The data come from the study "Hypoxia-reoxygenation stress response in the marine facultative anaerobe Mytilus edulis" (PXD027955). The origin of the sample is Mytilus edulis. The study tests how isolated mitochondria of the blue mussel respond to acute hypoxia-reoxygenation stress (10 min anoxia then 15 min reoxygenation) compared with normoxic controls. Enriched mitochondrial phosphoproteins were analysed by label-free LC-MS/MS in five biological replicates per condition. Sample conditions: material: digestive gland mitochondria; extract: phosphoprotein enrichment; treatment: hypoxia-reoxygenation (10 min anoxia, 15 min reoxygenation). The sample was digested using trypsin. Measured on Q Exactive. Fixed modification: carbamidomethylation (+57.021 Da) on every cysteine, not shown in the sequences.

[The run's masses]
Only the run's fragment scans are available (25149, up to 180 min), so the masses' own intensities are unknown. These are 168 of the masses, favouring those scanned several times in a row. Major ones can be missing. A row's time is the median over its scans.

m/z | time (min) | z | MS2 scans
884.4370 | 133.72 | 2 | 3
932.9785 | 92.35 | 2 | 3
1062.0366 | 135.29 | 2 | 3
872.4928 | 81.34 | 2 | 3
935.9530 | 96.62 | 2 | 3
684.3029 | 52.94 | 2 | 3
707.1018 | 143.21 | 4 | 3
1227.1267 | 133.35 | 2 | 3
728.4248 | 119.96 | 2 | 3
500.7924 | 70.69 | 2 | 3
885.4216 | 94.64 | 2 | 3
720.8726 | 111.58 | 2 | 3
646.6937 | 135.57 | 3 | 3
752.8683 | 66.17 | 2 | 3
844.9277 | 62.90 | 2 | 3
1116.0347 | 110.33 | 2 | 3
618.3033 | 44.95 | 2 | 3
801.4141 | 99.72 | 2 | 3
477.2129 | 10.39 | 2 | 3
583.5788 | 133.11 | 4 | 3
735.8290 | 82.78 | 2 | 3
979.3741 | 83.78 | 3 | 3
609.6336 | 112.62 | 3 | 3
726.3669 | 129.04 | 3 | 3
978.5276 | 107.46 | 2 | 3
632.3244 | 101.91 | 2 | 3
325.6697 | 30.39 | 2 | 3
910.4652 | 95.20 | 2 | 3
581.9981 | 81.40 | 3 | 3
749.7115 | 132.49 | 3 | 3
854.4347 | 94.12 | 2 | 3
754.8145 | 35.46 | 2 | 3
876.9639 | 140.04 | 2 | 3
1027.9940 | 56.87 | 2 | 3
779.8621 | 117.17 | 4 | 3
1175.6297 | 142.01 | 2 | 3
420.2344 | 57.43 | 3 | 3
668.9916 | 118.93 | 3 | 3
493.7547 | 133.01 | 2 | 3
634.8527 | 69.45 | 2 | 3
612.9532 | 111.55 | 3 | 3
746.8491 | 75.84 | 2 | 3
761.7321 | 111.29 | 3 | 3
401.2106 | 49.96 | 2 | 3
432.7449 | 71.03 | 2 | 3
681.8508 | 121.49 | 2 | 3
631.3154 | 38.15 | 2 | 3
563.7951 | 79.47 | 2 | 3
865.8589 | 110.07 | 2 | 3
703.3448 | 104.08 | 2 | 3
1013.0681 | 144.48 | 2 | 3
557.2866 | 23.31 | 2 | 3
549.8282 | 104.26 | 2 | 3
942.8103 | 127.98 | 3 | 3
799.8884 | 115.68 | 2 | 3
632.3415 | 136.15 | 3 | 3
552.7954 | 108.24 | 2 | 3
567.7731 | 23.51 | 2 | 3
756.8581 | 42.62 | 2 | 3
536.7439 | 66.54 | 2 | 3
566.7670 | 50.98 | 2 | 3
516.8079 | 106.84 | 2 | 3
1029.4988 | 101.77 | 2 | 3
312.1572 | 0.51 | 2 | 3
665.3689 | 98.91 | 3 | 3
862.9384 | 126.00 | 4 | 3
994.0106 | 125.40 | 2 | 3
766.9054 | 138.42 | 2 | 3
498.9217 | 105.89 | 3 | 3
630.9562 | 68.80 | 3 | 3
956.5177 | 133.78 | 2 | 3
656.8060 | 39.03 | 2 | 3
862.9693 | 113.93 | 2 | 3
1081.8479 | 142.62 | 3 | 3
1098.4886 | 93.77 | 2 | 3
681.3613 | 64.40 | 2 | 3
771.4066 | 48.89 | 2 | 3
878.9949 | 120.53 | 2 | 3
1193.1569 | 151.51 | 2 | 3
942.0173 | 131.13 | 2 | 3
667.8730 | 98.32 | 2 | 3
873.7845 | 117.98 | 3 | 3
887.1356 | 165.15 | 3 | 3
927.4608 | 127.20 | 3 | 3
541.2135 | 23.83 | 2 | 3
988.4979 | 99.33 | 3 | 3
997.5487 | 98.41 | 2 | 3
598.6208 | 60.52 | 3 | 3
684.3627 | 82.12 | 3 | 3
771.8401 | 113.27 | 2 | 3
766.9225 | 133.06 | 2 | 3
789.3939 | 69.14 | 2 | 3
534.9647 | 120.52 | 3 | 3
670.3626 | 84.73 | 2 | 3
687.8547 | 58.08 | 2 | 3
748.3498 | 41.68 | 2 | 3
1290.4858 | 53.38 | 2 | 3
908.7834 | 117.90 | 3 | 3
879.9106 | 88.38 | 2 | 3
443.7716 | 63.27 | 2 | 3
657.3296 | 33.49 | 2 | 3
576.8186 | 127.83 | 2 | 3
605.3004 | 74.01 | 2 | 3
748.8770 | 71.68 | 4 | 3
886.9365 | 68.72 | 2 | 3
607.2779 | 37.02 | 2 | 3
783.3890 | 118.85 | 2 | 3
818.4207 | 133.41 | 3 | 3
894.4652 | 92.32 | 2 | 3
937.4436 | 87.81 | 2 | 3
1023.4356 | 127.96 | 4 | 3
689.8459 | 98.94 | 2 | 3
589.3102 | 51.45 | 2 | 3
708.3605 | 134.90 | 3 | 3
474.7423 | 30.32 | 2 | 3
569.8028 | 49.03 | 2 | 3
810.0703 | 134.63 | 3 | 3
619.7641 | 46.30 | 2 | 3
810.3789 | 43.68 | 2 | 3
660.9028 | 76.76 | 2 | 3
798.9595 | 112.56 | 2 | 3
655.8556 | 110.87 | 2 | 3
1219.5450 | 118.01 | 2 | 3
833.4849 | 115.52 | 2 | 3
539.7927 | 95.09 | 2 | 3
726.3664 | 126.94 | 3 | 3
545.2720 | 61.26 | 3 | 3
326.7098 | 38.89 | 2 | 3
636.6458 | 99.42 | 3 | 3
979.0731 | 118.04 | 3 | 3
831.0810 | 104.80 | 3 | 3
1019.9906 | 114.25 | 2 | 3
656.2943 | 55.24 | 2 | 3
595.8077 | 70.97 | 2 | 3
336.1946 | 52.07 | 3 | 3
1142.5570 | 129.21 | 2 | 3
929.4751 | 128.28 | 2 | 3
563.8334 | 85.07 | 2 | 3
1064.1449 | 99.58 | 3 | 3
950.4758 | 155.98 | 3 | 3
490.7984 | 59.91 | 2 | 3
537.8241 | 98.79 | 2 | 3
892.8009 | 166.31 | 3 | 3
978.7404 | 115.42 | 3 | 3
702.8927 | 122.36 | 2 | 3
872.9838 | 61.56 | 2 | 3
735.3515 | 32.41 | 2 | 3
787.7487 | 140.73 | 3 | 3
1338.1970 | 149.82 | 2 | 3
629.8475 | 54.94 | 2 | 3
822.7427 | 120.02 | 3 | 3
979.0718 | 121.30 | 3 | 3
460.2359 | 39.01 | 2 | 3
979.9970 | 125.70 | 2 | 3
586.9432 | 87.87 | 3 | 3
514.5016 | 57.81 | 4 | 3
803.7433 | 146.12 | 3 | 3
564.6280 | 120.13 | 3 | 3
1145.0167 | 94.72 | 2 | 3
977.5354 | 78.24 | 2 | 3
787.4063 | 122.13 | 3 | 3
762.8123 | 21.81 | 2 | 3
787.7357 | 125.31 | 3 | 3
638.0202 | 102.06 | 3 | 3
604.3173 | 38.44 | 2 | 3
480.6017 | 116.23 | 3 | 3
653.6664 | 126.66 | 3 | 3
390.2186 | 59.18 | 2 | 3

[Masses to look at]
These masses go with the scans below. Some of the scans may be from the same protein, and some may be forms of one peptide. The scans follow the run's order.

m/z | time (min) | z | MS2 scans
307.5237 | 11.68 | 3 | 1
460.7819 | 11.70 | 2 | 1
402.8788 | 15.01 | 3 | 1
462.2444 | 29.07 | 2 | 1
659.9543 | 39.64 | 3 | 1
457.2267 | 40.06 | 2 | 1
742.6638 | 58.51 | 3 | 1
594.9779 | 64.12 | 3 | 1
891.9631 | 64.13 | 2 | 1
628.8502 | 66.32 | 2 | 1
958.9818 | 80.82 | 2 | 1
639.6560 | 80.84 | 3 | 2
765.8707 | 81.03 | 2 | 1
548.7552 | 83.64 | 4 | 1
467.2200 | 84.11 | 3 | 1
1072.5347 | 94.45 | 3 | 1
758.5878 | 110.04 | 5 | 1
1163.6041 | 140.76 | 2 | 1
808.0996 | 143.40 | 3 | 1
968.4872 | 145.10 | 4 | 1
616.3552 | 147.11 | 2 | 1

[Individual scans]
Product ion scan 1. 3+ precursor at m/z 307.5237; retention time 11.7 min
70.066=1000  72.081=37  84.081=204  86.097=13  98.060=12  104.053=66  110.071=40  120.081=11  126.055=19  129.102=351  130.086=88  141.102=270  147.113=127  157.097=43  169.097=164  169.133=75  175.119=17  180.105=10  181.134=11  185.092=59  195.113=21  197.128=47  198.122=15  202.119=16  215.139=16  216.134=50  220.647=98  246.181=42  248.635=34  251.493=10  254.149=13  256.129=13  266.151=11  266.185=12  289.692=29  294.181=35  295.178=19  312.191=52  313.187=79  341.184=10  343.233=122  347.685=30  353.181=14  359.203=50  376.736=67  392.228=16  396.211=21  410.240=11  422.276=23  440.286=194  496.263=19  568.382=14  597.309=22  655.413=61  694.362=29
Top hit: PAPSKPPVK
Confidence in the match: firm
Lower-ranked matches: nothing close
Matched peaks:
70.066=1000[Imm-P]  72.081=37[Imm-V]  84.081=204[Imm-K-NH3]  86.097=13[?]  98.060=12[?]  104.053=66[?]  110.071=40[?]  120.081=11[?]  126.055=19[?]  129.102=351[y1-H2O]  130.086=88[y1-NH3]  141.102=270[a2]  147.113=127[y1]  157.097=43[PS-CO internal]  169.097=164[b2]  169.133=75[PV-CO internal]  175.119=17[?]  180.105=10[?]  181.134=11[?]  185.092=59[PS internal]  195.113=21[PP internal]  197.128=47[PV internal]  198.122=15[SK-H2O internal]  202.119=16[?]  215.139=16[?]  216.134=50[SK internal]  220.647=98[y4²⁺]  246.181=42[y2]  248.635=34[?]  251.493=10[y7³⁺]  254.149=13[?]  256.129=13[APS internal]  266.151=11[b3]  266.185=12[?]  289.692=29[?]  294.181=35[PPV internal]  295.178=19[PSK-H2O internal]  312.191=52[?]  313.187=79[PSK internal]  341.184=10[?]  343.233=122[y3]  347.685=30[?]  353.181=14[b4]  359.203=50[?]  376.736=67[y7²⁺]  392.228=16[?]  396.211=21[?]  410.240=11[PSKP internal]  422.276=23[y4-H2O]  440.286=194[y4]  496.263=19[?]  568.382=14[y5]  597.309=22[?]  655.413=61[y6]  694.362=29[?]

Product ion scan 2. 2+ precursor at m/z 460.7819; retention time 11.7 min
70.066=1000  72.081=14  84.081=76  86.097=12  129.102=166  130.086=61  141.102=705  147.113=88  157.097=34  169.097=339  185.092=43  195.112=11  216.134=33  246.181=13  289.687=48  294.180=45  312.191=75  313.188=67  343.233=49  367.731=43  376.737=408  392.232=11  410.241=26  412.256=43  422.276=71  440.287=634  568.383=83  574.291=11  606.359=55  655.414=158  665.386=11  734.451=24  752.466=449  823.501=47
Same neutral mass as scan 1, in a different charge state and at about the same time. Shared peaks include scan 1's b2, y1, y2, y3, y4, y5, y6 and y7²⁺.
Top hit: PAPSKPPVK
Confidence in the match: firm
Lower-ranked matches: nothing close
Matched peaks:
70.066=1000[Imm-P]  72.081=14[Imm-V]  84.081=76[Imm-K-NH3]  86.097=12[?]  129.102=166[y1-H2O]  130.086=61[y1-NH3]  141.102=705[a2]  147.113=88[y1]  157.097=34[PS-CO internal]  169.097=339[b2]  185.092=43[PS internal]  195.112=11[PP internal]  216.134=33[SK internal]  246.181=13[y2]  289.687=48[?]  294.180=45[PPV internal]  312.191=75[?]  313.188=67[PSK internal]  343.233=49[y3]  367.731=43[y7-H2O²⁺]  376.737=408[y7²⁺]  392.232=11[?]  410.241=26[PSKP internal]  412.256=43[y8²⁺]  422.276=71[y4-H2O]  440.287=634[y4]  568.383=83[y5]  574.291=11[?]  606.359=55[PSKPPV internal]  655.414=158[y6]  665.386=11[?]  734.451=24[y7-H2O]  752.466=449[y7]  823.501=47[y8]

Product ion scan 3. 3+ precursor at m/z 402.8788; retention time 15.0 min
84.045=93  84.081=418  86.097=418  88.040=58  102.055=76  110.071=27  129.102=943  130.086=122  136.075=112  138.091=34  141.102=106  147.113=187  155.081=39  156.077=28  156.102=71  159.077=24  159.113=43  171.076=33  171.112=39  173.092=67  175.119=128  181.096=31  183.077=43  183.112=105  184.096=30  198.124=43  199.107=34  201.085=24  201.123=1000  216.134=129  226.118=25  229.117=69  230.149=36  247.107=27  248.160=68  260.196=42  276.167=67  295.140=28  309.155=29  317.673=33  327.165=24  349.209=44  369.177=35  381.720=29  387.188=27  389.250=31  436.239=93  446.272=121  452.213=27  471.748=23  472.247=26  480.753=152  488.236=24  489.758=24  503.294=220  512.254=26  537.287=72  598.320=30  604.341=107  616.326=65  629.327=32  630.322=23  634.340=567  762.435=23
Top hit: DLESKPTSTTK
Confidence in the match: firm
Lower-ranked matches: nothing close
Matched peaks:
84.045=93[Imm-E-H2O]  84.081=418[Imm-K-NH3]  86.097=418[Imm-L/I]  88.040=58[a1]  102.055=76[Imm-E]  110.071=27[?]  129.102=943[y1-H2O]  130.086=122[y1-NH3]  136.075=112[?]  138.091=34[?]  141.102=106[?]  147.113=187[y1]  155.081=39[?]  156.077=28[?]  156.102=71[?]  159.077=24[?]  159.113=43[?]  171.076=33[?]  171.112=39[PT-CO internal]  173.092=67[?]  175.119=128[?]  181.096=31[PT-H2O internal]  183.077=43[?]  183.112=105[?]  184.096=30[?]  198.124=43[SK-H2O internal]  199.107=34[PT internal]  201.085=24[?]  201.123=1000[a2]  216.134=129[SK internal]  226.118=25[?]  229.117=69[b2]  230.149=36[y2-H2O]  247.107=27[?]  248.160=68[y2]  260.196=42[?]  276.167=67[?]  295.140=28[?]  309.155=29[?]  317.673=33[y6²⁺]  327.165=24[?]  349.209=44[y3]  369.177=35[?]  381.720=29[y7²⁺]  387.188=27[PTST internal]  389.250=31[?]  436.239=93[y4]  446.272=121[?]  452.213=27[?]  471.748=23[?]  472.247=26[?]  480.753=152[y9-H2O²⁺]  488.236=24[PTSTT internal]  489.758=24[y9²⁺]  503.294=220[?]  512.254=26[?]  537.287=72[y5]  598.320=30[?]  604.341=107[?]  616.326=65[y6-H2O]  629.327=32[?]  630.322=23[?]  634.340=567[y6]  762.435=23[y7]

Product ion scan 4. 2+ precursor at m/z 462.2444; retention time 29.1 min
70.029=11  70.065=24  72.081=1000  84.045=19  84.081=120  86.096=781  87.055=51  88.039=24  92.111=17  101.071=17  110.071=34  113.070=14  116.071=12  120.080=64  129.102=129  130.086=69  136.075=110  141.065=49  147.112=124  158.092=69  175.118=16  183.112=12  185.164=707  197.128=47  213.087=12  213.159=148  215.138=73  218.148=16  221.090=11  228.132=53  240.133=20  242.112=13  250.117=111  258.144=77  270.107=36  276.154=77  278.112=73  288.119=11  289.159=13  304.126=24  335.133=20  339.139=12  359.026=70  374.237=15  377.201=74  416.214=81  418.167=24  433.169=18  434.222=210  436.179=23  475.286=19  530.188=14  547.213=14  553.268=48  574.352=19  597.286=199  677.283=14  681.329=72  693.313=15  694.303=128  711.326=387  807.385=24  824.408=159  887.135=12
Top hit: VLNYGTEK
Confidence in the match: firm
Lower-ranked matches: nothing close
Matched peaks:
70.029=11[?]  70.065=24[?]  72.081=1000[Imm-V]  84.045=19[Imm-E-H2O]  84.081=120[Imm-K-NH3]  86.096=781[Imm-L/I]  87.055=51[Imm-N]  88.039=24[?]  92.111=17[?]  101.071=17[?]  110.071=34[?]  113.070=14[?]  116.071=12[?]  120.080=64[?]  129.102=129[y1-H2O]  130.086=69[y1-NH3]  136.075=110[Imm-Y]  141.065=49[?]  147.112=124[y1]  158.092=69[?]  175.118=16[?]  183.112=12[?]  185.164=707[a2]  197.128=47[?]  213.087=12[?]  213.159=148[b2]  215.138=73[?]  218.148=16[?]  221.090=11[YG internal]  228.132=53[LN internal]  240.133=20[?]  242.112=13[?]  250.117=111[NY-CO internal]  258.144=77[y2-H2O]  270.107=36[GTE-H2O internal]  276.154=77[y2]  278.112=73[NY internal]  288.119=11[GTE internal]  289.159=13[?]  304.126=24[?]  335.133=20[NYG internal]  339.139=12[?]  359.026=70[?]  374.237=15[?]  377.201=74[y3]  416.214=81[y4-H2O]  418.167=24[?]  433.169=18[?]  434.222=210[y4]  436.179=23[NYGT internal]  475.286=19[?]  530.188=14[?]  547.213=14[?]  553.268=48[?]  574.352=19[?]  597.286=199[y5]  677.283=14[?]  681.329=72[?]  693.313=15[y6-H2O]  694.303=128[y6-NH3]  711.326=387[y6]  807.385=24[y7-NH3]  824.408=159[y7]  887.135=12[?]

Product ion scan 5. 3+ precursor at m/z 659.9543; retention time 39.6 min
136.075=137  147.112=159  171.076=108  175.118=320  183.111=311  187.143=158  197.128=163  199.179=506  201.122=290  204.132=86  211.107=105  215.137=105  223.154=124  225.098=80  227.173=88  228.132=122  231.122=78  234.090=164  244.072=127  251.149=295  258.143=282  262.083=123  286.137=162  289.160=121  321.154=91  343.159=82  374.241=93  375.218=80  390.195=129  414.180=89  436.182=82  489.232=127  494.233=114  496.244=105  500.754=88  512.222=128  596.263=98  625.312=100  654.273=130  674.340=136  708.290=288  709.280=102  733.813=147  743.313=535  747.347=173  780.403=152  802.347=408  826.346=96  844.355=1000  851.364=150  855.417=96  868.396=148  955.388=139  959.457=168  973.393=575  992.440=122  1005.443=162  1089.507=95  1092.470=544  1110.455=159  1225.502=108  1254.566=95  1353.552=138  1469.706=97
Top hit: CTIHLQDHETSCSAYR
Confidence in the match: firm
Lower-ranked matches: nothing close
Matched peaks:
136.075=137[Imm-Y]  147.112=159[?]  171.076=108[?]  175.118=320[y1]  183.111=311[?]  187.143=158[TI-CO internal]  197.128=163[TI-H2O internal]  199.179=506[?]  201.122=290[?]  204.132=86[?]  211.107=105[?]  215.137=105[TI internal]  223.154=124[IH-CO internal]  225.098=80[?]  227.173=88[?]  228.132=122[?]  231.122=78[?]  234.090=164[a2]  244.072=127[b2-H2O]  251.149=295[IH internal]  258.143=282[?]  262.083=123[b2]  286.137=162[?]  289.160=121[?]  321.154=91[y2-NH3]  343.159=82[?]  374.241=93[?]  375.218=80[?]  390.195=129[?]  414.180=89[?]  436.182=82[?]  489.232=127[?]  494.233=114[b8-H2O²⁺]  496.244=105[y4]  500.754=88[?]  512.222=128[b4]  596.263=98[?]  625.312=100[b5]  654.273=130[precursor-NH3³⁺]  674.340=136[?]  708.290=288[?]  709.280=102[?]  733.813=147[y12²⁺]  743.313=535[y6]  747.347=173[?]  780.403=152[?]  802.347=408[y13²⁺]  826.346=96[y7-H2O]  844.355=1000[y7]  851.364=150[b7-NH3]  855.417=96[?]  868.396=148[b7]  955.388=139[y8-H2O]  959.457=168[?]  973.393=575[y8]  992.440=122[?]  1005.443=162[b8]  1089.507=95[?]  1092.470=544[y9-H2O]  1110.455=159[y9]  1225.502=108[y10]  1254.566=95[?]  1353.552=138[y11]  1469.706=97[?]

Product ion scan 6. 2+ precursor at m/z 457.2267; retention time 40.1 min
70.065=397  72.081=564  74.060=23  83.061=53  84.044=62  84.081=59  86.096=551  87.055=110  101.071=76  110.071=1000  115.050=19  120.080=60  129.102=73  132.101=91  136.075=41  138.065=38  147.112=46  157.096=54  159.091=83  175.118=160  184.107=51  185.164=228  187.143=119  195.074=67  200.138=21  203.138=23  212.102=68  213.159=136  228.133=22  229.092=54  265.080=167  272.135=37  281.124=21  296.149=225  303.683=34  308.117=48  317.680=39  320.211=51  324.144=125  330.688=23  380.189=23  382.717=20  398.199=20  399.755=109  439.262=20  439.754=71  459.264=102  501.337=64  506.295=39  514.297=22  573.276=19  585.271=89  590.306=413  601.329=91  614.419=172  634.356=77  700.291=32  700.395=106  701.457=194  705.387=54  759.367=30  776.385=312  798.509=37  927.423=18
Top hit: HWMGLNR
Confidence in the match: firm
Lower-ranked matches: nothing close
Matched peaks:
70.065=397[?]  72.081=564[?]  74.060=23[?]  83.061=53[?]  84.044=62[?]  84.081=59[?]  86.096=551[Imm-L/I]  87.055=110[Imm-N]  101.071=76[?]  110.071=1000[Imm-H]  115.050=19[?]  120.080=60[?]  129.102=73[?]  132.101=91[?]  136.075=41[?]  138.065=38[?]  147.112=46[?]  157.096=54[?]  159.091=83[Imm-W]  175.118=160[y1]  184.107=51[?]  185.164=228[?]  187.143=119[?]  195.074=67[?]  200.138=21[LN-CO internal]  203.138=23[?]  212.102=68[?]  213.159=136[?]  228.133=22[LN internal]  229.092=54[?]  265.080=167[?]  272.135=37[y2-NH3]  281.124=21[?]  296.149=225[a2]  303.683=34[?]  308.117=48[?]  317.680=39[?]  320.211=51[?]  324.144=125[b2]  330.688=23[?]  380.189=23[?]  382.717=20[?]  398.199=20[?]  399.755=109[?]  439.262=20[?]  439.754=71[?]  459.264=102[y4]  501.337=64[?]  506.295=39[?]  514.297=22[?]  573.276=19[y5-NH3]  585.271=89[?]  590.306=413[y5]  601.329=91[?]  614.419=172[?]  634.356=77[?]  700.291=32[?]  700.395=106[?]  701.457=194[?]  705.387=54[?]  759.367=30[?]  776.385=312[y6]  798.509=37[?]  927.423=18[?]

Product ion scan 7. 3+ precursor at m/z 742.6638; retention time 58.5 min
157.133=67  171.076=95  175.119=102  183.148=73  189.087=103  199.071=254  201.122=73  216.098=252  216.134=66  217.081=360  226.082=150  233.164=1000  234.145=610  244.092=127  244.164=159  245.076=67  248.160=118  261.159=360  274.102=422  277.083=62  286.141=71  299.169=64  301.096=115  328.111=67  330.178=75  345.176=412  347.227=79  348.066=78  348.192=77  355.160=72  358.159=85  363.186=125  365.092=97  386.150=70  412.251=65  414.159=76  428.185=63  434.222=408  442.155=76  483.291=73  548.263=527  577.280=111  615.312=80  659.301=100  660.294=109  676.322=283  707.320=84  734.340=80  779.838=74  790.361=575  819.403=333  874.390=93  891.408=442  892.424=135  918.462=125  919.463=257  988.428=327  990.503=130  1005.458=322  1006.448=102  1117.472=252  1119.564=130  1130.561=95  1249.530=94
Top hit: FLSEGVENTDENTNQNAESK
Confidence in the match: firm
Lower-ranked matches: nothing close
Matched peaks:
157.133=67[?]  171.076=95[?]  175.119=102[?]  183.148=73[?]  189.087=103[SE-CO internal]  199.071=254[SE-H2O internal]  201.122=73[LS internal]  216.098=252[NT internal]  216.134=66[y2-H2O]  217.081=360[SE internal]  226.082=150[EN-H2O internal]  233.164=1000[a2]  234.145=610[y2]  244.092=127[EN internal]  244.164=159[?]  245.076=67[DE internal]  248.160=118[?]  261.159=360[b2]  274.102=422[SEG internal]  277.083=62[?]  286.141=71[EGV internal]  299.169=64[?]  301.096=115[?]  328.111=67[?]  330.178=75[b3-H2O]  345.176=412[y3-H2O]  347.227=79[?]  348.066=78[?]  348.192=77[b3]  355.160=72[?]  358.159=85[?]  363.186=125[y3]  365.092=97[?]  386.150=70[?]  412.251=65[?]  414.159=76[?]  428.185=63[NQNA internal]  434.222=408[y4]  442.155=76[?]  483.291=73[?]  548.263=527[y5]  577.280=111[?]  615.312=80[b6-H2O]  659.301=100[y6-NH3]  660.294=109[?]  676.322=283[y6]  707.320=84[?]  734.340=80[?]  779.838=74[?]  790.361=575[y7]  819.403=333[?]  874.390=93[y8-NH3]  891.408=442[y8]  892.424=135[?]  918.462=125[?]  919.463=257[?]  988.428=327[y9-NH3]  990.503=130[?]  1005.458=322[y9]  1006.448=102[?]  1117.472=252[y10-NH3]  1119.564=130[?]  1130.561=95[?]  1249.530=94[y11]
Likely interfering peptide: CGM[Oxidation]EAVIEDDVTK [z=2] - y2 248.16, y3 347.23, b3 365.09, y5 577.28, y7 819.40

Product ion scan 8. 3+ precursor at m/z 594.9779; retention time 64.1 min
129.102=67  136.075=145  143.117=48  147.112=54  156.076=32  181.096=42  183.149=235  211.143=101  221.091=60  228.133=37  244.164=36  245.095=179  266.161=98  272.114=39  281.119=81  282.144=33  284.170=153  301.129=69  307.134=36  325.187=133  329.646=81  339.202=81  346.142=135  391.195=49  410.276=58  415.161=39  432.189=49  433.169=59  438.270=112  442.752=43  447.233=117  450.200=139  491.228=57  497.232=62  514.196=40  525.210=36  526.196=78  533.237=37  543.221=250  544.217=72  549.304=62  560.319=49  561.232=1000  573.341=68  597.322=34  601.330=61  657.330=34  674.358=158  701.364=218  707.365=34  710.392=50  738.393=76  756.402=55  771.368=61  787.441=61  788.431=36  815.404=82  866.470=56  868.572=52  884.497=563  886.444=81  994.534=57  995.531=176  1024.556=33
Top hit: PM[Oxidation]TSQPLQPINLYHK
Confidence in the match: firm
Lower-ranked matches: nothing close
Matched peaks:
129.102=67[y1-H2O]  136.075=145[Imm-Y]  143.117=48[?]  147.112=54[y1]  156.076=32[?]  181.096=42[b2-CH4SO]  183.149=235[PL-CO internal]  211.143=101[PL internal]  221.091=60[?]  228.133=37[IN internal]  244.164=36[?]  245.095=179[b2]  266.161=98[y2-H2O]  272.114=39[?]  281.119=81[?]  282.144=33[b3-CH4SO]  284.170=153[y2]  301.129=69[YH internal]  307.134=36[?]  325.187=133[PIN internal]  329.646=81[?]  339.202=81[QPL internal]  346.142=135[b3]  391.195=49[NLY internal]  410.276=58[?]  415.161=39[b4-H2O]  432.189=49[?]  433.169=59[b4]  438.270=112[PINL internal]  442.752=43[y7²⁺]  447.233=117[y3]  450.200=139[?]  491.228=57[?]  497.232=62[b5-CH4SO]  514.196=40[?]  525.210=36[?]  526.196=78[?]  533.237=37[a5]  543.221=250[b5-H2O]  544.217=72[?]  549.304=62[?]  560.319=49[y4]  561.232=1000[b5]  573.341=68[?]  597.322=34[?]  601.330=61[PINLY internal]  657.330=34[y5-NH3]  674.358=158[y5]  701.364=218[?]  707.365=34[b7-CH4SO]  710.392=50[y12-H2O²⁺]  738.393=76[PINLYH internal]  756.402=55[?]  771.368=61[b7]  787.441=61[y6]  788.431=36[?]  815.404=82[?]  866.470=56[?]  868.572=52[?]  884.497=563[y7]  886.444=81[?]  994.534=57[?]  995.531=176[y8-NH3]  1024.556=33[?]

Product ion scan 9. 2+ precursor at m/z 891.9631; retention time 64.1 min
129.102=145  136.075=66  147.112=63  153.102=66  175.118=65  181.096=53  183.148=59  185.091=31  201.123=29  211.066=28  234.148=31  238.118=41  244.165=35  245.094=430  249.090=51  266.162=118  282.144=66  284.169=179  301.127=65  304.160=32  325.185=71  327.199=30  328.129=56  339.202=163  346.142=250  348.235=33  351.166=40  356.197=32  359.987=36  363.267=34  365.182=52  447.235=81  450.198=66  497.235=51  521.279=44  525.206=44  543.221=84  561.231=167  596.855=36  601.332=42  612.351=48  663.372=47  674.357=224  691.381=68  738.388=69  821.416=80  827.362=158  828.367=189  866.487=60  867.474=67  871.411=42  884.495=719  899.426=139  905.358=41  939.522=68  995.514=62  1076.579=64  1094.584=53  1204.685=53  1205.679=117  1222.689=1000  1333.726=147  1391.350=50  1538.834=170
The same neutral mass as scan 8, at another charge and at about the same time. Recurring here: that scan's b2, b3, b5, y1, y2, y3, y5 and y7.
Top hit: PM[Oxidation]TSQPLQPINLYHK
Confidence in the match: firm
Lower-ranked matches: nothing close
Matched peaks:
129.102=145[y1-H2O]  136.075=66[Imm-Y]  147.112=63[y1]  153.102=66[?]  175.118=65[?]  181.096=53[b2-CH4SO]  183.148=59[?]  185.091=31[?]  201.123=29[?]  211.066=28[?]  234.148=31[?]  238.118=41[?]  244.165=35[?]  245.094=430[b2]  249.090=51[M[Oxidation]T internal]  266.162=118[y2-H2O]  282.144=66[b3-CH4SO]  284.169=179[y2]  301.127=65[YH internal]  304.160=32[?]  325.185=71[PIN internal]  327.199=30[?]  328.129=56[b3-H2O]  339.202=163[QPL internal]  346.142=250[b3]  348.235=33[?]  351.166=40[?]  356.197=32[?]  359.987=36[?]  363.267=34[?]  365.182=52[?]  447.235=81[y3]  450.198=66[?]  497.235=51[b5-CH4SO]  521.279=44[?]  525.206=44[?]  543.221=84[b5-H2O]  561.231=167[b5]  596.855=36[?]  601.332=42[PINLY internal]  612.351=48[?]  663.372=47[?]  674.357=224[y5]  691.381=68[?]  738.388=69[PINLYH internal]  821.416=80[?]  827.362=158[?]  828.367=189[?]  866.487=60[?]  867.474=67[y7-NH3]  871.411=42[?]  884.495=719[y7]  899.426=139[b8]  905.358=41[?]  939.522=68[?]  995.514=62[?]  1076.579=64[?]  1094.584=53[?]  1204.685=53[?]  1205.679=117[?]  1222.689=1000[y10]  1333.726=147[y11-NH3]  1391.350=50[?]  1538.834=170[y13]

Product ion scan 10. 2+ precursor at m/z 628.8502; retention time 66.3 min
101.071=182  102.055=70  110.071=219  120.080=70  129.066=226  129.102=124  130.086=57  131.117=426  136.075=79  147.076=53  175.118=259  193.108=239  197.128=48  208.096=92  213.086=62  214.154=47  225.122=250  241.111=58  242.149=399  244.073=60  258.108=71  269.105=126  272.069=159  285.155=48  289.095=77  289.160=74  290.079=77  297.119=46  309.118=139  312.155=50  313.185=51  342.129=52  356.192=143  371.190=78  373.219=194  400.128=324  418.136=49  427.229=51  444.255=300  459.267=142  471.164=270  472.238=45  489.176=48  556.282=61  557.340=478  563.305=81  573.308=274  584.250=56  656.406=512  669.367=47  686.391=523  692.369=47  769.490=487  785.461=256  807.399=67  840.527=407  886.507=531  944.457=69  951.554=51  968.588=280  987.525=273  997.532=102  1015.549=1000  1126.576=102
Top hit: LQETVLNGINR
Confidence in the match: firm
Lower-ranked matches: nothing close
Matched peaks:
101.071=182[Imm-Q]  102.055=70[Imm-E]  110.071=219[?]  120.080=70[?]  129.066=226[?]  129.102=124[?]  130.086=57[?]  131.117=426[?]  136.075=79[?]  147.076=53[?]  175.118=259[y1]  193.108=239[?]  197.128=48[?]  208.096=92[?]  213.086=62[?]  214.154=47[a2]  225.122=250[b2-NH3]  241.111=58[?]  242.149=399[b2]  244.073=60[?]  258.108=71[?]  269.105=126[?]  272.069=159[?]  285.155=48[LNG internal]  289.095=77[?]  289.160=74[y2]  290.079=77[?]  297.119=46[?]  309.118=139[?]  312.155=50[?]  313.185=51[?]  342.129=52[?]  356.192=143[?]  371.190=78[b3]  373.219=194[?]  400.128=324[?]  418.136=49[?]  427.229=51[?]  444.255=300[?]  459.267=142[y4]  471.164=270[?]  472.238=45[b4]  489.176=48[?]  556.282=61[y5-NH3]  557.340=478[?]  563.305=81[y10-H2O²⁺]  573.308=274[y5]  584.250=56[?]  656.406=512[?]  669.367=47[y6-NH3]  686.391=523[y6]  692.369=47[?]  769.490=487[?]  785.461=256[y7]  807.399=67[?]  840.527=407[?]  886.507=531[y8]  944.457=69[?]  951.554=51[?]  968.588=280[?]  987.525=273[?]  997.532=102[y9-H2O]  1015.549=1000[y9]  1126.576=102[y10-NH3]
Likely interfering peptide: ECQALVLAPTR [z=2] - b2 290.08, y3 373.22, b3 418.14, y4 444.26, b4 489.18, y5 557.34, y6 656.41, y7 769.49, y8 840.53, y9 968.59

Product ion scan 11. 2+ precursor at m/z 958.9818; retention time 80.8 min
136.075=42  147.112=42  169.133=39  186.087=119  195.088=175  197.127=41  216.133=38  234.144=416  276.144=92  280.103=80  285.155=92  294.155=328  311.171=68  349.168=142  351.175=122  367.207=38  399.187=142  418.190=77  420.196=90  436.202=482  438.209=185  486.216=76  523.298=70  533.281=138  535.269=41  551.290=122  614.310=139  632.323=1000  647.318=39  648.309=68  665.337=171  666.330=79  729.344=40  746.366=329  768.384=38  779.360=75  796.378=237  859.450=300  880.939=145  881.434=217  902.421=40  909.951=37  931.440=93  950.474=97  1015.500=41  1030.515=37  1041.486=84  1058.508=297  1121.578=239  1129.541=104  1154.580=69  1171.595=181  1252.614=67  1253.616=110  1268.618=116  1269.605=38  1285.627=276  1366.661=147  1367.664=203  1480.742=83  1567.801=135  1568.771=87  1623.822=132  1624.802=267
Top hit: VGHGSLNMYVLNPVSDSK
Confidence in the match: firm
Lower-ranked matches: nothing close
Matched peaks:
136.075=42[Imm-Y]  147.112=42[y1]  169.133=39[PV-CO internal]  186.087=119[?]  195.088=175[GH internal]  197.127=41[PV internal]  216.133=38[y2-H2O]  234.144=416[y2]  276.144=92[b3-H2O]  280.103=80[?]  285.155=92[?]  294.155=328[b3]  311.171=68[NPV internal]  349.168=142[y3]  351.175=122[b4]  367.207=38[?]  399.187=142[PVSD internal]  418.190=77[y4-H2O]  420.196=90[b5-H2O]  436.202=482[y4]  438.209=185[b5]  486.216=76[PVSDS internal]  523.298=70[a6]  533.281=138[b6-H2O]  535.269=41[y5]  551.290=122[b6]  614.310=139[y6-H2O]  632.323=1000[y6]  647.318=39[b7-H2O]  648.309=68[b7-NH3]  665.337=171[b7]  666.330=79[?]  729.344=40[y7-NH3]  746.366=329[y7]  768.384=38[a8]  779.360=75[b8-NH3]  796.378=237[b8]  859.450=300[y8]  880.939=145[y16²⁺]  881.434=217[y16²⁺+i]  902.421=40[?]  909.951=37[?]  931.440=93[?]  950.474=97[precursor-NH3²⁺]  1015.500=41[?]  1030.515=37[a10]  1041.486=84[b10-NH3]  1058.508=297[b10]  1121.578=239[y10]  1129.541=104[?]  1154.580=69[b11-NH3]  1171.595=181[b11]  1252.614=67[y11]  1253.616=110[?]  1268.618=116[b12-NH3]  1269.605=38[?]  1285.627=276[b12]  1366.661=147[y12]  1367.664=203[y12+i]  1480.742=83[?]  1567.801=135[?]  1568.771=87[b15]  1623.822=132[y15]  1624.802=267[?]

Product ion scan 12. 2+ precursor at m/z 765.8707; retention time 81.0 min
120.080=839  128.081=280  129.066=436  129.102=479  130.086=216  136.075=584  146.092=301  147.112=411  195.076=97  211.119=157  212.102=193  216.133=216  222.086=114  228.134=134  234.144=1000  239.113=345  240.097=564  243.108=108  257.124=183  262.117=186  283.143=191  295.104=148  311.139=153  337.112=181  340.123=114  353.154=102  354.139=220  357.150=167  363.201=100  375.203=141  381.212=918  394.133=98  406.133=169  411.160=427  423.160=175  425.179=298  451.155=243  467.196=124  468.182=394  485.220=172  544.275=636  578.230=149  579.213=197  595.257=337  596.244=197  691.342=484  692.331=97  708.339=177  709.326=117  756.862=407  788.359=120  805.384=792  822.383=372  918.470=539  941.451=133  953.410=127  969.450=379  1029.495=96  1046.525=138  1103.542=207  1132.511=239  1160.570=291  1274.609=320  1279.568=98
Top hit: QQNGGQINFYFSK
Confidence in the match: firm
Lower-ranked matches: nothing close
Matched peaks:
120.080=839[Imm-F]  128.081=280[?]  129.066=436[?]  129.102=479[y1-H2O]  130.086=216[y1-NH3]  136.075=584[Imm-Y]  146.092=301[?]  147.112=411[y1]  195.076=97[?]  211.119=157[?]  212.102=193[?]  216.133=216[y2-H2O]  222.086=114[?]  228.134=134[IN internal]  234.144=1000[y2]  239.113=345[b2-H2O]  240.097=564[b2-NH3]  243.108=108[QN internal]  257.124=183[b2]  262.117=186[NF internal]  283.143=191[FY-CO internal]  295.104=148[?]  311.139=153[FY internal]  337.112=181[?]  340.123=114[?]  353.154=102[b3-H2O]  354.139=220[b3-NH3]  357.150=167[QNGG internal]  363.201=100[y3-H2O]  375.203=141[INF internal]  381.212=918[y3]  394.133=98[?]  406.133=169[?]  411.160=427[b4-NH3]  423.160=175[?]  425.179=298[NFY internal]  451.155=243[?]  467.196=124[b5-H2O]  468.182=394[b5-NH3]  485.220=172[?]  544.275=636[y4]  578.230=149[?]  579.213=197[?]  595.257=337[b6-H2O]  596.244=197[b6-NH3]  691.342=484[y5]  692.331=97[?]  708.339=177[b7-H2O]  709.326=117[b7-NH3]  756.862=407[precursor-H2O²⁺]  788.359=120[y6-NH3]  805.384=792[y6]  822.383=372[b8-H2O]  918.470=539[y7]  941.451=133[?]  953.410=127[?]  969.450=379[b9-H2O]  1029.495=96[y8-NH3]  1046.525=138[y8]  1103.542=207[y9]  1132.511=239[b10-H2O]  1160.570=291[y10]  1274.609=320[y11]  1279.568=98[?]

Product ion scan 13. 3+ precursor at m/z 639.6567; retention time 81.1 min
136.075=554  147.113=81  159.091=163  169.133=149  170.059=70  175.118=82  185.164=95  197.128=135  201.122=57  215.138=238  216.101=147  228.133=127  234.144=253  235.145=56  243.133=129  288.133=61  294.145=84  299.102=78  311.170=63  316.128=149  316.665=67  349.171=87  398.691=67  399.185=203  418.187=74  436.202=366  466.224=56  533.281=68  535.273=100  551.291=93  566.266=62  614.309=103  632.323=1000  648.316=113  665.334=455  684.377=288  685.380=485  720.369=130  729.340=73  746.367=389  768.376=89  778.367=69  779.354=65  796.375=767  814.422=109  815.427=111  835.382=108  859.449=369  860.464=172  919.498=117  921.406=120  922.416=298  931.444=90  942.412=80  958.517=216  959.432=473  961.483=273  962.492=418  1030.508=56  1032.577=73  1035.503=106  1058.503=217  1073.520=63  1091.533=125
Same neutral mass as scan 11, at another charge and at about the same time. The peaks in common include scan 11's y1, y2, y3, y4, y5, y6, y7 and y8.
Top hit: VGHGSLNMYVLNPVSDSK
Confidence in the match: firm
Lower-ranked matches: nothing close
Matched peaks:
136.075=554[Imm-Y]  147.113=81[y1]  159.091=163[?]  169.133=149[PV-CO internal]  170.059=70[?]  175.118=82[?]  185.164=95[?]  197.128=135[PV internal]  201.122=57[SL internal]  215.138=238[?]  216.101=147[?]  228.133=127[LN internal]  234.144=253[y2]  235.145=56[y2+i]  243.133=129[?]  288.133=61[?]  294.145=84[?]  299.102=78[?]  311.170=63[NPV internal]  316.128=149[?]  316.665=67[y6²⁺]  349.171=87[y3]  398.691=67[b8²⁺]  399.185=203[PVSD internal]  418.187=74[?]  436.202=366[y4]  466.224=56[?]  533.281=68[b6-H2O]  535.273=100[y5]  551.291=93[b6]  566.266=62[?]  614.309=103[y6-H2O]  632.323=1000[y6]  648.316=113[?]  665.334=455[b7]  684.377=288[?]  685.380=485[?]  720.369=130[?]  729.340=73[y7-NH3]  746.367=389[y7]  768.376=89[a8]  778.367=69[b8-H2O]  779.354=65[b8-NH3]  796.375=767[b8]  814.422=109[?]  815.427=111[?]  835.382=108[?]  859.449=369[y8]  860.464=172[?]  919.498=117[?]  921.406=120[?]  922.416=298[?]  931.444=90[a9]  942.412=80[b9-NH3]  958.517=216[y9]  959.432=473[b9]  961.483=273[?]  962.492=418[?]  1030.508=56[a10]  1032.577=73[?]  1035.503=106[?]  1058.503=217[b10]  1073.520=63[?]  1091.533=125[?]

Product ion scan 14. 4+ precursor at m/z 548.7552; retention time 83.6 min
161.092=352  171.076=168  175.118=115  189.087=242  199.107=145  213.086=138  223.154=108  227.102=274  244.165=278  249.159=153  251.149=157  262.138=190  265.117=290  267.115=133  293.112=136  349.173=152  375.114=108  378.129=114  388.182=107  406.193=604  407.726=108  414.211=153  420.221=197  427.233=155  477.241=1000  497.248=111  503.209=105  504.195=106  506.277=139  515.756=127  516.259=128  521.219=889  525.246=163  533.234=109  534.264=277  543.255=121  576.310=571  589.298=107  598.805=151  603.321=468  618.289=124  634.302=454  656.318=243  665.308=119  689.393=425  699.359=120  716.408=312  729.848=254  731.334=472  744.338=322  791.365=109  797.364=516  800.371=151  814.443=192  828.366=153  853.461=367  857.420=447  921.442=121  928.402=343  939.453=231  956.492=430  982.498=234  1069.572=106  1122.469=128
Top hit: STEYIHPEIGHMYLN[Deamidated]GSDK
Confidence in the match: firm
Lower-ranked matches: nothing close
Matched peaks:
161.092=352[a2]  171.076=168[b2-H2O]  175.118=115[?]  189.087=242[b2]  199.107=145[?]  213.086=138[?]  223.154=108[?]  227.102=274[?]  244.165=278[?]  249.159=153[?]  251.149=157[?]  262.138=190[y2]  265.117=290[?]  267.115=133[?]  293.112=136[?]  349.173=152[y3]  375.114=108[N[Deamidated]GSD internal]  378.129=114[?]  388.182=107[y4-H2O]  406.193=604[y4]  407.726=108[?]  414.211=153[YIH internal]  420.221=197[?]  427.233=155[?]  477.241=1000[IHPE internal]  497.248=111[?]  503.209=105[y5-H2O]  504.195=106[y5-NH3]  506.277=139[?]  515.756=127[?]  516.259=128[?]  521.219=889[y5]  525.246=163[?]  533.234=109[y9²⁺]  534.264=277[PEIGH internal]  543.255=121[EYIH internal]  576.310=571[?]  589.298=107[?]  598.805=151[?]  603.321=468[?]  618.289=124[y11²⁺]  634.302=454[y6]  656.318=243[?]  665.308=119[PEIGHM internal]  689.393=425[?]  699.359=120[?]  716.408=312[?]  729.848=254[?]  731.334=472[b6]  744.338=322[?]  791.365=109[?]  797.364=516[y7]  800.371=151[?]  814.443=192[?]  828.366=153[?]  853.461=367[?]  857.420=447[?]  921.442=121[?]  928.402=343[y8]  939.453=231[?]  956.492=430[?]  982.498=234[?]  1069.572=106[?]  1122.469=128[?]

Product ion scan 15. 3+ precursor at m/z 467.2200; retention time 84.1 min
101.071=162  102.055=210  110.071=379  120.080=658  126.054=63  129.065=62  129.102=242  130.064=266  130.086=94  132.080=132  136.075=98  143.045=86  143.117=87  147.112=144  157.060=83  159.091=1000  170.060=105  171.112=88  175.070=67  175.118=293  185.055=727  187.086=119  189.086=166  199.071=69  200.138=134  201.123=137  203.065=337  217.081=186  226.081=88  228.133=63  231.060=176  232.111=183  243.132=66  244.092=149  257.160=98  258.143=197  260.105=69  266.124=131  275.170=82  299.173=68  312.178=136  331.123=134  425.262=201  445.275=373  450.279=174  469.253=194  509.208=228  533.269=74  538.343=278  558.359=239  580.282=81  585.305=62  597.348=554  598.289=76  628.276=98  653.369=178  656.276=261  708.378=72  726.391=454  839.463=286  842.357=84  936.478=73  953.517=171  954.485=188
Top hit: DDSENLEFFRK
Confidence in the match: firm
Lower-ranked matches: nothing close
Matched peaks:
101.071=162[?]  102.055=210[Imm-E]  110.071=379[?]  120.080=658[Imm-F]  126.054=63[?]  129.065=62[?]  129.102=242[y1-H2O]  130.064=266[?]  130.086=94[y1-NH3]  132.080=132[?]  136.075=98[?]  143.045=86[?]  143.117=87[?]  147.112=144[y1]  157.060=83[?]  159.091=1000[?]  170.060=105[?]  171.112=88[?]  175.070=67[?]  175.118=293[?]  185.055=727[?]  187.086=119[?]  189.086=166[?]  199.071=69[?]  200.138=134[?]  201.123=137[?]  203.065=337[a2]  217.081=186[?]  226.081=88[?]  228.133=63[?]  231.060=176[b2]  232.111=183[?]  243.132=66[?]  244.092=149[?]  257.160=98[?]  258.143=197[?]  260.105=69[?]  266.124=131[?]  275.170=82[?]  299.173=68[?]  312.178=136[?]  331.123=134[SEN internal]  425.262=201[?]  445.275=373[?]  450.279=174[y3]  469.253=194[?]  509.208=228[?]  533.269=74[y8-NH3²⁺]  538.343=278[?]  558.359=239[?]  580.282=81[EFFR internal]  585.305=62[y9²⁺]  597.348=554[y4]  598.289=76[?]  628.276=98[?]  653.369=178[?]  656.276=261[?]  708.378=72[y5-H2O]  726.391=454[y5]  839.463=286[?]  842.357=84[?]  936.478=73[?]  953.517=171[y7]  954.485=188[?]

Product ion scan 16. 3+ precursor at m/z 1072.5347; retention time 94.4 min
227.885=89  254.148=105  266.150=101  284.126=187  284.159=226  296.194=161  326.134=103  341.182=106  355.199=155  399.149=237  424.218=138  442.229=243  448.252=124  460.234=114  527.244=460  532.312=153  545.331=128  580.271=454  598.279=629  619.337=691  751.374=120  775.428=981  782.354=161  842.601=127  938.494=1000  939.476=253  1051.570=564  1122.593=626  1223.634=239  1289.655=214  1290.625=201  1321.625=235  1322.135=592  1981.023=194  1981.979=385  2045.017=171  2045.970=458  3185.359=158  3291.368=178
Top hit: LTSASLPADDKAPSPETM[Oxidation]YTALYGVSSGQLK via the M+1 peak
Confidence in the match: good
Lower-ranked matches: nothing close
Matched peaks:
227.885=89[?]  254.148=105[?]  266.150=101[?]  284.126=187[?]  284.159=226[b3-H2O]  296.194=161[?]  326.134=103[?]  341.182=106[?]  355.199=155[b4-H2O]  399.149=237[PADD internal]  424.218=138[?]  442.229=243[b5-H2O]  448.252=124[?]  460.234=114[b5]  527.244=460[PADDK internal]  532.312=153[y5]  545.331=128[?]  580.271=454[?]  598.279=629[PADDKA internal]  619.337=691[y6]  751.374=120[?]  775.428=981[y8]  782.354=161[?]  842.601=127[?]  938.494=1000[y9]  939.476=253[?]  1051.570=564[y10]  1122.593=626[?]  1223.634=239[?]  1289.655=214[?]  1290.625=201[?]  1321.625=235[y25²⁺]  1322.135=592[y25²⁺+i]  1981.023=194[?]  1981.979=385[?]  2045.017=171[y19]  2045.970=458[?]  3185.359=158[?]  3291.368=178[?]

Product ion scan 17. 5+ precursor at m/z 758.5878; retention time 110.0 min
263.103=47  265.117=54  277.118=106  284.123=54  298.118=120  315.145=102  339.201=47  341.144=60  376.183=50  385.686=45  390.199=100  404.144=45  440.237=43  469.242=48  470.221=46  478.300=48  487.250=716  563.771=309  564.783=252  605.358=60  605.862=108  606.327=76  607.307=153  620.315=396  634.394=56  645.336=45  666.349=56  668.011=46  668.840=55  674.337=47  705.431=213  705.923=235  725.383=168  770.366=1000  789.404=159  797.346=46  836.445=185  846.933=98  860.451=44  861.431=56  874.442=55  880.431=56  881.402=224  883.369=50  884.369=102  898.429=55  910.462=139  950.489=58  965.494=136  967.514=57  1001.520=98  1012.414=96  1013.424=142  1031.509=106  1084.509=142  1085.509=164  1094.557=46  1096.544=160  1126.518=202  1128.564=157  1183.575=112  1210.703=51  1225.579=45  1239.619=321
Top hit: HLSEHGSLHQIPIQNQLSVCTLLVWQPADPNEK
Confidence in the match: good
Lower-ranked matches: nothing close
Matched peaks:
263.103=47[?]  265.117=54[?]  277.118=106[?]  284.123=54[PAD internal]  298.118=120[?]  315.145=102[WQ internal]  339.201=47[QIP internal]  341.144=60[PNE internal]  376.183=50[b10³⁺]  385.686=45[y7²⁺]  390.199=100[y3]  404.144=45[?]  440.237=43[?]  469.242=48[y4-H2O]  470.221=46[y4-NH3]  478.300=48[?]  487.250=716[y4]  563.771=309[b10²⁺]  564.783=252[?]  605.358=60[?]  605.862=108[?]  606.327=76[?]  607.307=153[b16³⁺]  620.315=396[b11²⁺]  634.394=56[?]  645.336=45[?]  666.349=56[?]  668.011=46[?]  668.840=55[b12²⁺]  674.337=47[?]  705.431=213[?]  705.923=235[?]  725.383=168[b13²⁺]  770.366=1000[y7]  789.404=159[b14²⁺]  797.346=46[?]  836.445=185[?]  846.933=98[?]  860.451=44[?]  861.431=56[b8]  874.442=55[?]  880.431=56[?]  881.402=224[y8-NH3]  883.369=50[?]  884.369=102[?]  898.429=55[y8]  910.462=139[b16²⁺]  950.489=58[?]  965.494=136[?]  967.514=57[?]  1001.520=98[b18-H2O²⁺]  1012.414=96[?]  1013.424=142[?]  1031.509=106[?]  1084.509=142[y9]  1085.509=164[y9+i]  1094.557=46[?]  1096.544=160[?]  1126.518=202[?]  1128.564=157[?]  1183.575=112[y10]  1210.703=51[?]  1225.579=45[?]  1239.619=321[b11]

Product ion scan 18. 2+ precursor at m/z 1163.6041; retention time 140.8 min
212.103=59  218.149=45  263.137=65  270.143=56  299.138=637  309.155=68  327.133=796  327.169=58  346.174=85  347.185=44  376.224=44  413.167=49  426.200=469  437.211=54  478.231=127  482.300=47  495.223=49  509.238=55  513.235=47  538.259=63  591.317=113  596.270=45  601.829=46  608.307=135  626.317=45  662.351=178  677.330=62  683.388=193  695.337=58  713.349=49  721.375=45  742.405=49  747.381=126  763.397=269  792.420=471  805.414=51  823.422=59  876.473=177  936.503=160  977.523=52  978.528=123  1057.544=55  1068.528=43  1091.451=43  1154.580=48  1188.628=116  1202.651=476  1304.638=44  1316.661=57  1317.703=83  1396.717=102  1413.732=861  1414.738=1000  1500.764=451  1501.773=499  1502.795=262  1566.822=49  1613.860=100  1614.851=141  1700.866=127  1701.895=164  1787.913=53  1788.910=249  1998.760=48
Top hit: YYVLSSLSPNPQTLTALMEAK
Confidence in the match: firm
Lower-ranked matches: nothing close
Matched peaks:
212.103=59[PN internal]  218.149=45[y2]  263.137=65[YV internal]  270.143=56[?]  299.138=637[a2]  309.155=68[PNP internal]  327.133=796[b2]  327.169=58[?]  346.174=85[?]  347.185=44[?]  376.224=44[YVL internal]  413.167=49[?]  426.200=469[b3]  437.211=54[PNPQ internal]  478.231=127[y4]  482.300=47[?]  495.223=49[?]  509.238=55[?]  513.235=47[?]  538.259=63[PNPQT internal]  591.317=113[y5]  596.270=45[?]  601.829=46[y11²⁺]  608.307=135[b5-H2O]  626.317=45[b5]  662.351=178[y6]  677.330=62[?]  683.388=193[?]  695.337=58[b6-H2O]  713.349=49[b6]  721.375=45[?]  742.405=49[?]  747.381=126[?]  763.397=269[y7]  792.420=471[?]  805.414=51[?]  823.422=59[?]  876.473=177[y8]  936.503=160[?]  977.523=52[y9]  978.528=123[?]  1057.544=55[?]  1068.528=43[?]  1091.451=43[?]  1154.580=48[precursor-H2O²⁺]  1188.628=116[?]  1202.651=476[y11]  1304.638=44[?]  1316.661=57[?]  1317.703=83[?]  1396.717=102[y13-NH3]  1413.732=861[y13]  1414.738=1000[y13+i]  1500.764=451[y14]  1501.773=499[y14+i]  1502.795=262[?]  1566.822=49[?]  1613.860=100[y15]  1614.851=141[y15+i]  1700.866=127[y16]  1701.895=164[?]  1787.913=53[y17]  1788.910=249[?]  1998.760=48[?]

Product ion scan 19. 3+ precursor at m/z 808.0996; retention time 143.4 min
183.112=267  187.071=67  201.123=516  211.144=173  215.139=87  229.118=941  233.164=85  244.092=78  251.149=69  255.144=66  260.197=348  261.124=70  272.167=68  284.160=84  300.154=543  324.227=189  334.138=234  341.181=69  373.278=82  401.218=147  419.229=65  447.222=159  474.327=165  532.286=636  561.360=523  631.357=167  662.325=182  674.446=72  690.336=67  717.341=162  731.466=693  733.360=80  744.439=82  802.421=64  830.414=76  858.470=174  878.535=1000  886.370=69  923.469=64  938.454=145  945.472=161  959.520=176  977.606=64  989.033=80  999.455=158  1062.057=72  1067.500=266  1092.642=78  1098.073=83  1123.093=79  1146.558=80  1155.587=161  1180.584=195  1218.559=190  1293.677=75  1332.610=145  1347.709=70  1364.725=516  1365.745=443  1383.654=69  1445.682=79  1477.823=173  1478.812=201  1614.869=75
Top hit: IDAFLM[Oxidation]THLGTDNVFGISTLLK
Confidence in the match: good
Lower-ranked matches: nothing close
Matched peaks:
183.112=267[?]  187.071=67[DA internal]  201.123=516[a2]  211.144=173[?]  215.139=87[TL internal]  229.118=941[b2]  233.164=85[?]  244.092=78[?]  251.149=69[HL internal]  255.144=66[?]  260.197=348[y2]  261.124=70[LM[Oxidation] internal]  272.167=68[?]  284.160=84[?]  300.154=543[b3]  324.227=189[?]  334.138=234[DAF internal]  341.181=69[?]  373.278=82[y3]  401.218=147[?]  419.229=65[a4]  447.222=159[b4]  474.327=165[y4]  532.286=636[?]  561.360=523[y5]  631.357=167[?]  662.325=182[?]  674.446=72[y6]  690.336=67[?]  717.341=162[?]  731.466=693[y7]  733.360=80[?]  744.439=82[?]  802.421=64[precursor-NH3³⁺]  830.414=76[?]  858.470=174[y16²⁺]  878.535=1000[y8]  886.370=69[?]  923.469=64[y17-NH3²⁺]  938.454=145[?]  945.472=161[?]  959.520=176[?]  977.606=64[y9]  989.033=80[?]  999.455=158[?]  1062.057=72[y19²⁺]  1067.500=266[?]  1092.642=78[?]  1098.073=83[?]  1123.093=79[?]  1146.558=80[?]  1155.587=161[?]  1180.584=195[?]  1218.559=190[?]  1293.677=75[?]  1332.610=145[?]  1347.709=70[y13-NH3]  1364.725=516[y13]  1365.745=443[?]  1383.654=69[?]  1445.682=79[b13]  1477.823=173[y14]  1478.812=201[?]  1614.869=75[y15]

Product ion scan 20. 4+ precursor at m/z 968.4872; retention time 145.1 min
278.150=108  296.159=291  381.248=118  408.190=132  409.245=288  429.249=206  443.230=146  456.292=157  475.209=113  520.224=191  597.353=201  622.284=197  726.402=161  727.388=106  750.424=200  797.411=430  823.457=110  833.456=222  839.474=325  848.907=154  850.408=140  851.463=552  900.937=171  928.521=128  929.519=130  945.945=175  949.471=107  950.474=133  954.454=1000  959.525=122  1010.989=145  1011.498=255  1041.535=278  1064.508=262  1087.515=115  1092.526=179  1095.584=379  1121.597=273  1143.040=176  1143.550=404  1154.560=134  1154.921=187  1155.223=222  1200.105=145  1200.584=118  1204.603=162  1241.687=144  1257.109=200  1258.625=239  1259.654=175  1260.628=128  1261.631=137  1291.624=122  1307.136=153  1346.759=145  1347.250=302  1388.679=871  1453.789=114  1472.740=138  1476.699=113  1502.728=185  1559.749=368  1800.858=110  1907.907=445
Top hit: TPPLPPFTPFYVDLTYIPNHGNPSYSDIEFFKR via the M+1 peak
Confidence in the match: firm
Lower-ranked matches: nothing close
Matched peaks:
278.150=108[b3-H2O]  296.159=291[b3]  381.248=118[a4]  408.190=132[PFY internal]  409.245=288[b4]  429.249=206[?]  443.230=146[PPFT internal]  456.292=157[?]  475.209=113[?]  520.224=191[PNHGN internal]  597.353=201[y4]  622.284=197[PFYVD internal]  726.402=161[y5]  727.388=106[?]  750.424=200[b7]  797.411=430[?]  823.457=110[?]  833.456=222[b8-H2O]  839.474=325[y6]  848.907=154[y14²⁺]  850.408=140[?]  851.463=552[b8]  900.937=171[?]  928.521=128[?]  929.519=130[?]  945.945=175[y16-NH3²⁺]  949.471=107[?]  950.474=133[?]  954.454=1000[y16²⁺]  959.525=122[?]  1010.989=145[y17²⁺]  1011.498=255[y17²⁺+i]  1041.535=278[y8]  1064.508=262[?]  1087.515=115[?]  1092.526=179[y18²⁺]  1095.584=379[b10]  1121.597=273[?]  1143.040=176[y19²⁺]  1143.550=404[y19²⁺+i]  1154.560=134[y29³⁺]  1154.921=187[?]  1155.223=222[?]  1200.105=145[?]  1200.584=118[?]  1204.603=162[y9]  1241.687=144[?]  1257.109=200[y21²⁺]  1258.625=239[?]  1259.654=175[?]  1260.628=128[?]  1261.631=137[?]  1291.624=122[y10]  1307.136=153[?]  1346.759=145[?]  1347.250=302[?]  1388.679=871[y11]  1453.789=114[?]  1472.740=138[b13]  1476.699=113[?]  1502.728=185[y12]  1559.749=368[y13]  1800.858=110[?]  1907.907=445[y16]

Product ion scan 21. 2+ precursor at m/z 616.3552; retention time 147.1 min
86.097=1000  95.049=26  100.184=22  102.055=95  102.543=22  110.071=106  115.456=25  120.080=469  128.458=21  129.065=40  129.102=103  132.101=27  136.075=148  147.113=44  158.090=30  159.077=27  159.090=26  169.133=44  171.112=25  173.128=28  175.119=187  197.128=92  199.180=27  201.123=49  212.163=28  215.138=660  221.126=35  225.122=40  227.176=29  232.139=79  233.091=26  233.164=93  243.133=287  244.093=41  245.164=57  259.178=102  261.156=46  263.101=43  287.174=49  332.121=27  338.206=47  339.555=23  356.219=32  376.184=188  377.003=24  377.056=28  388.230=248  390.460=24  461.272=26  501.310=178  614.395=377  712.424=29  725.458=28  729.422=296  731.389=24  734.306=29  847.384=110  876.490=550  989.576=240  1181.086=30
Top hit: EIIFDLLGVGR
Confidence in the match: firm
Lower-ranked matches: nothing close
Matched peaks:
86.097=1000[Imm-L/I]  95.049=26[?]  100.184=22[?]  102.055=95[a1]  102.543=22[?]  110.071=106[?]  115.456=25[?]  120.080=469[Imm-F]  128.458=21[?]  129.065=40[?]  129.102=103[?]  132.101=27[?]  136.075=148[?]  147.113=44[?]  158.090=30[y1-NH3]  159.077=27[?]  159.090=26[?]  169.133=44[?]  171.112=25[LG internal]  173.128=28[?]  175.119=187[y1]  197.128=92[?]  199.180=27[II-CO internal]  201.123=49[?]  212.163=28[?]  215.138=660[a2]  221.126=35[?]  225.122=40[b2-H2O]  227.176=29[II internal]  232.139=79[y2]  233.091=26[?]  233.164=93[?]  243.133=287[b2]  244.093=41[?]  245.164=57[?]  259.178=102[?]  261.156=46[?]  263.101=43[FD internal]  287.174=49[?]  332.121=27[?]  338.206=47[b3-H2O]  339.555=23[?]  356.219=32[b3]  376.184=188[IFD internal]  377.003=24[?]  377.056=28[?]  388.230=248[y4]  390.460=24[?]  461.272=26[?]  501.310=178[y5]  614.395=377[y6]  712.424=29[?]  725.458=28[?]  729.422=296[y7]  731.389=24[b6]  734.306=29[?]  847.384=110[?]  876.490=550[y8]  989.576=240[y9]  1181.086=30[?]

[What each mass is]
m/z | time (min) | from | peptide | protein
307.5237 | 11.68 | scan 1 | PAPSKPPVK | Microtubule-associated protein futsch,Electromotor neuron-associated protein 2 (A0A8S3TQ29)
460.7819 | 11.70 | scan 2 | PAPSKPPVK | Microtubule-associated protein futsch,Electromotor neuron-associated protein 2 (A0A8S3TQ29)
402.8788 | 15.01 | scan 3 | DLESKPTSTTK | Microtubule-associated protein futsch,Electromotor neuron-associated protein 2 (A0A8S3TQ29)
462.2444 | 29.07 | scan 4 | VLNYGTEK | Microtubule-associated protein futsch,Electromotor neuron-associated protein 2 (A0A8S3TQ29)
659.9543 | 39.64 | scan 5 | CTIHLQDHETSCSAYR | Microtubule-associated protein futsch,Electromotor neuron-associated protein 2 (A0A8S3TQ29)
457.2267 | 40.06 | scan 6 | HWMGLNR | Microtubule-associated protein futsch,Electromotor neuron-associated protein 2 (A0A8S3TQ29)
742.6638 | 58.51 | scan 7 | FLSEGVENTDENTNQNAESK | Armadillo repeat-containing domain-containing protein (A0A8S3SIK3)
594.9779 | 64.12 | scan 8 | PM[Oxidation]TSQPLQPINLYHK | Microtubule-associated protein futsch,Electromotor neuron-associated protein 2 (A0A8S3TQ29)
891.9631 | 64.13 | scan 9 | PM[Oxidation]TSQPLQPINLYHK | Microtubule-associated protein futsch,Electromotor neuron-associated protein 2 (A0A8S3TQ29)
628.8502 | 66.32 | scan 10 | LQETVLNGINR | Armadillo repeat-containing domain-containing protein (A0A8S3SIK3)
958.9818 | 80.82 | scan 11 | VGHGSLNMYVLNPVSDSK | Microtubule-associated protein futsch,Electromotor neuron-associated protein 2 (A0A8S3TQ29)
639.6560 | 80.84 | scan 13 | VGHGSLNMYVLNPVSDSK | Microtubule-associated protein futsch,Electromotor neuron-associated protein 2 (A0A8S3TQ29)
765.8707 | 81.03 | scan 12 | QQNGGQINFYFSK | Microtubule-associated protein futsch,Electromotor neuron-associated protein 2 (A0A8S3TQ29)
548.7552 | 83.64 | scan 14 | STEYIHPEIGHMYLN[Deamidated]GSDK | Microtubule-associated protein futsch,Electromotor neuron-associated protein 2 (A0A8S3TQ29)
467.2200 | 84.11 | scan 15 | DDSENLEFFRK | Armadillo repeat-containing domain-containing protein (A0A8S3SIK3)
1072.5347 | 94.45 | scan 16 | LTSASLPADDKAPSPETM[Oxidation]YTALYGVSSGQLK via the M+1 peak | Armadillo repeat-containing domain-containing protein (A0A8S3SIK3)
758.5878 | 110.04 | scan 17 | HLSEHGSLHQIPIQNQLSVCTLLVWQPADPNEK | Microtubule-associated protein futsch,Electromotor neuron-associated protein 2 (A0A8S3TQ29)
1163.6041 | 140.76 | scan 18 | YYVLSSLSPNPQTLTALMEAK | Microtubule-associated protein futsch,Electromotor neuron-associated protein 2 (A0A8S3TQ29)
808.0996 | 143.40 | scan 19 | IDAFLM[Oxidation]THLGTDNVFGISTLLK | Microtubule-associated protein futsch,Electromotor neuron-associated protein 2 (A0A8S3TQ29)
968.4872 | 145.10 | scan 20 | TPPLPPFTPFYVDLTYIPNHGNPSYSDIEFFKR via the M+1 peak | Microtubule-associated protein futsch,Electromotor neuron-associated protein 2 (A0A8S3TQ29)
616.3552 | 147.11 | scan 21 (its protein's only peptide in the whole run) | EIIFDLLGVGR | Protein furry homolog,Protein furry,Protein furry homolog-like (A0A8S3R6R8) (rests on one peptide)

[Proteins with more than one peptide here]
- Scans 1, 2, 3, 4, 5, 6, 8, 9, 11, 12, 13, 14, 17, 18, 19 and 20: 13 peptides of Microtubule-associated protein futsch,Electromotor neuron-associated protein 2 (MEDL_48354, A0A8S3TQ29). These scans cover residues 79-86, 157-169, 282-303, 306-324, 369-401, 413-445, 482-492, 500-508, 1292-1324, 1329-1349, 1372-1378 and 1395-1410 of its 1413 residues.
- Scans 7, 10, 15 and 16: 4 peptides of Armadillo repeat-containing domain-containing protein (MEDL_34993, A0A8S3SIK3). These scans cover residues 99-109, 114-133, 252-262 and 441-471 of its 498 residues.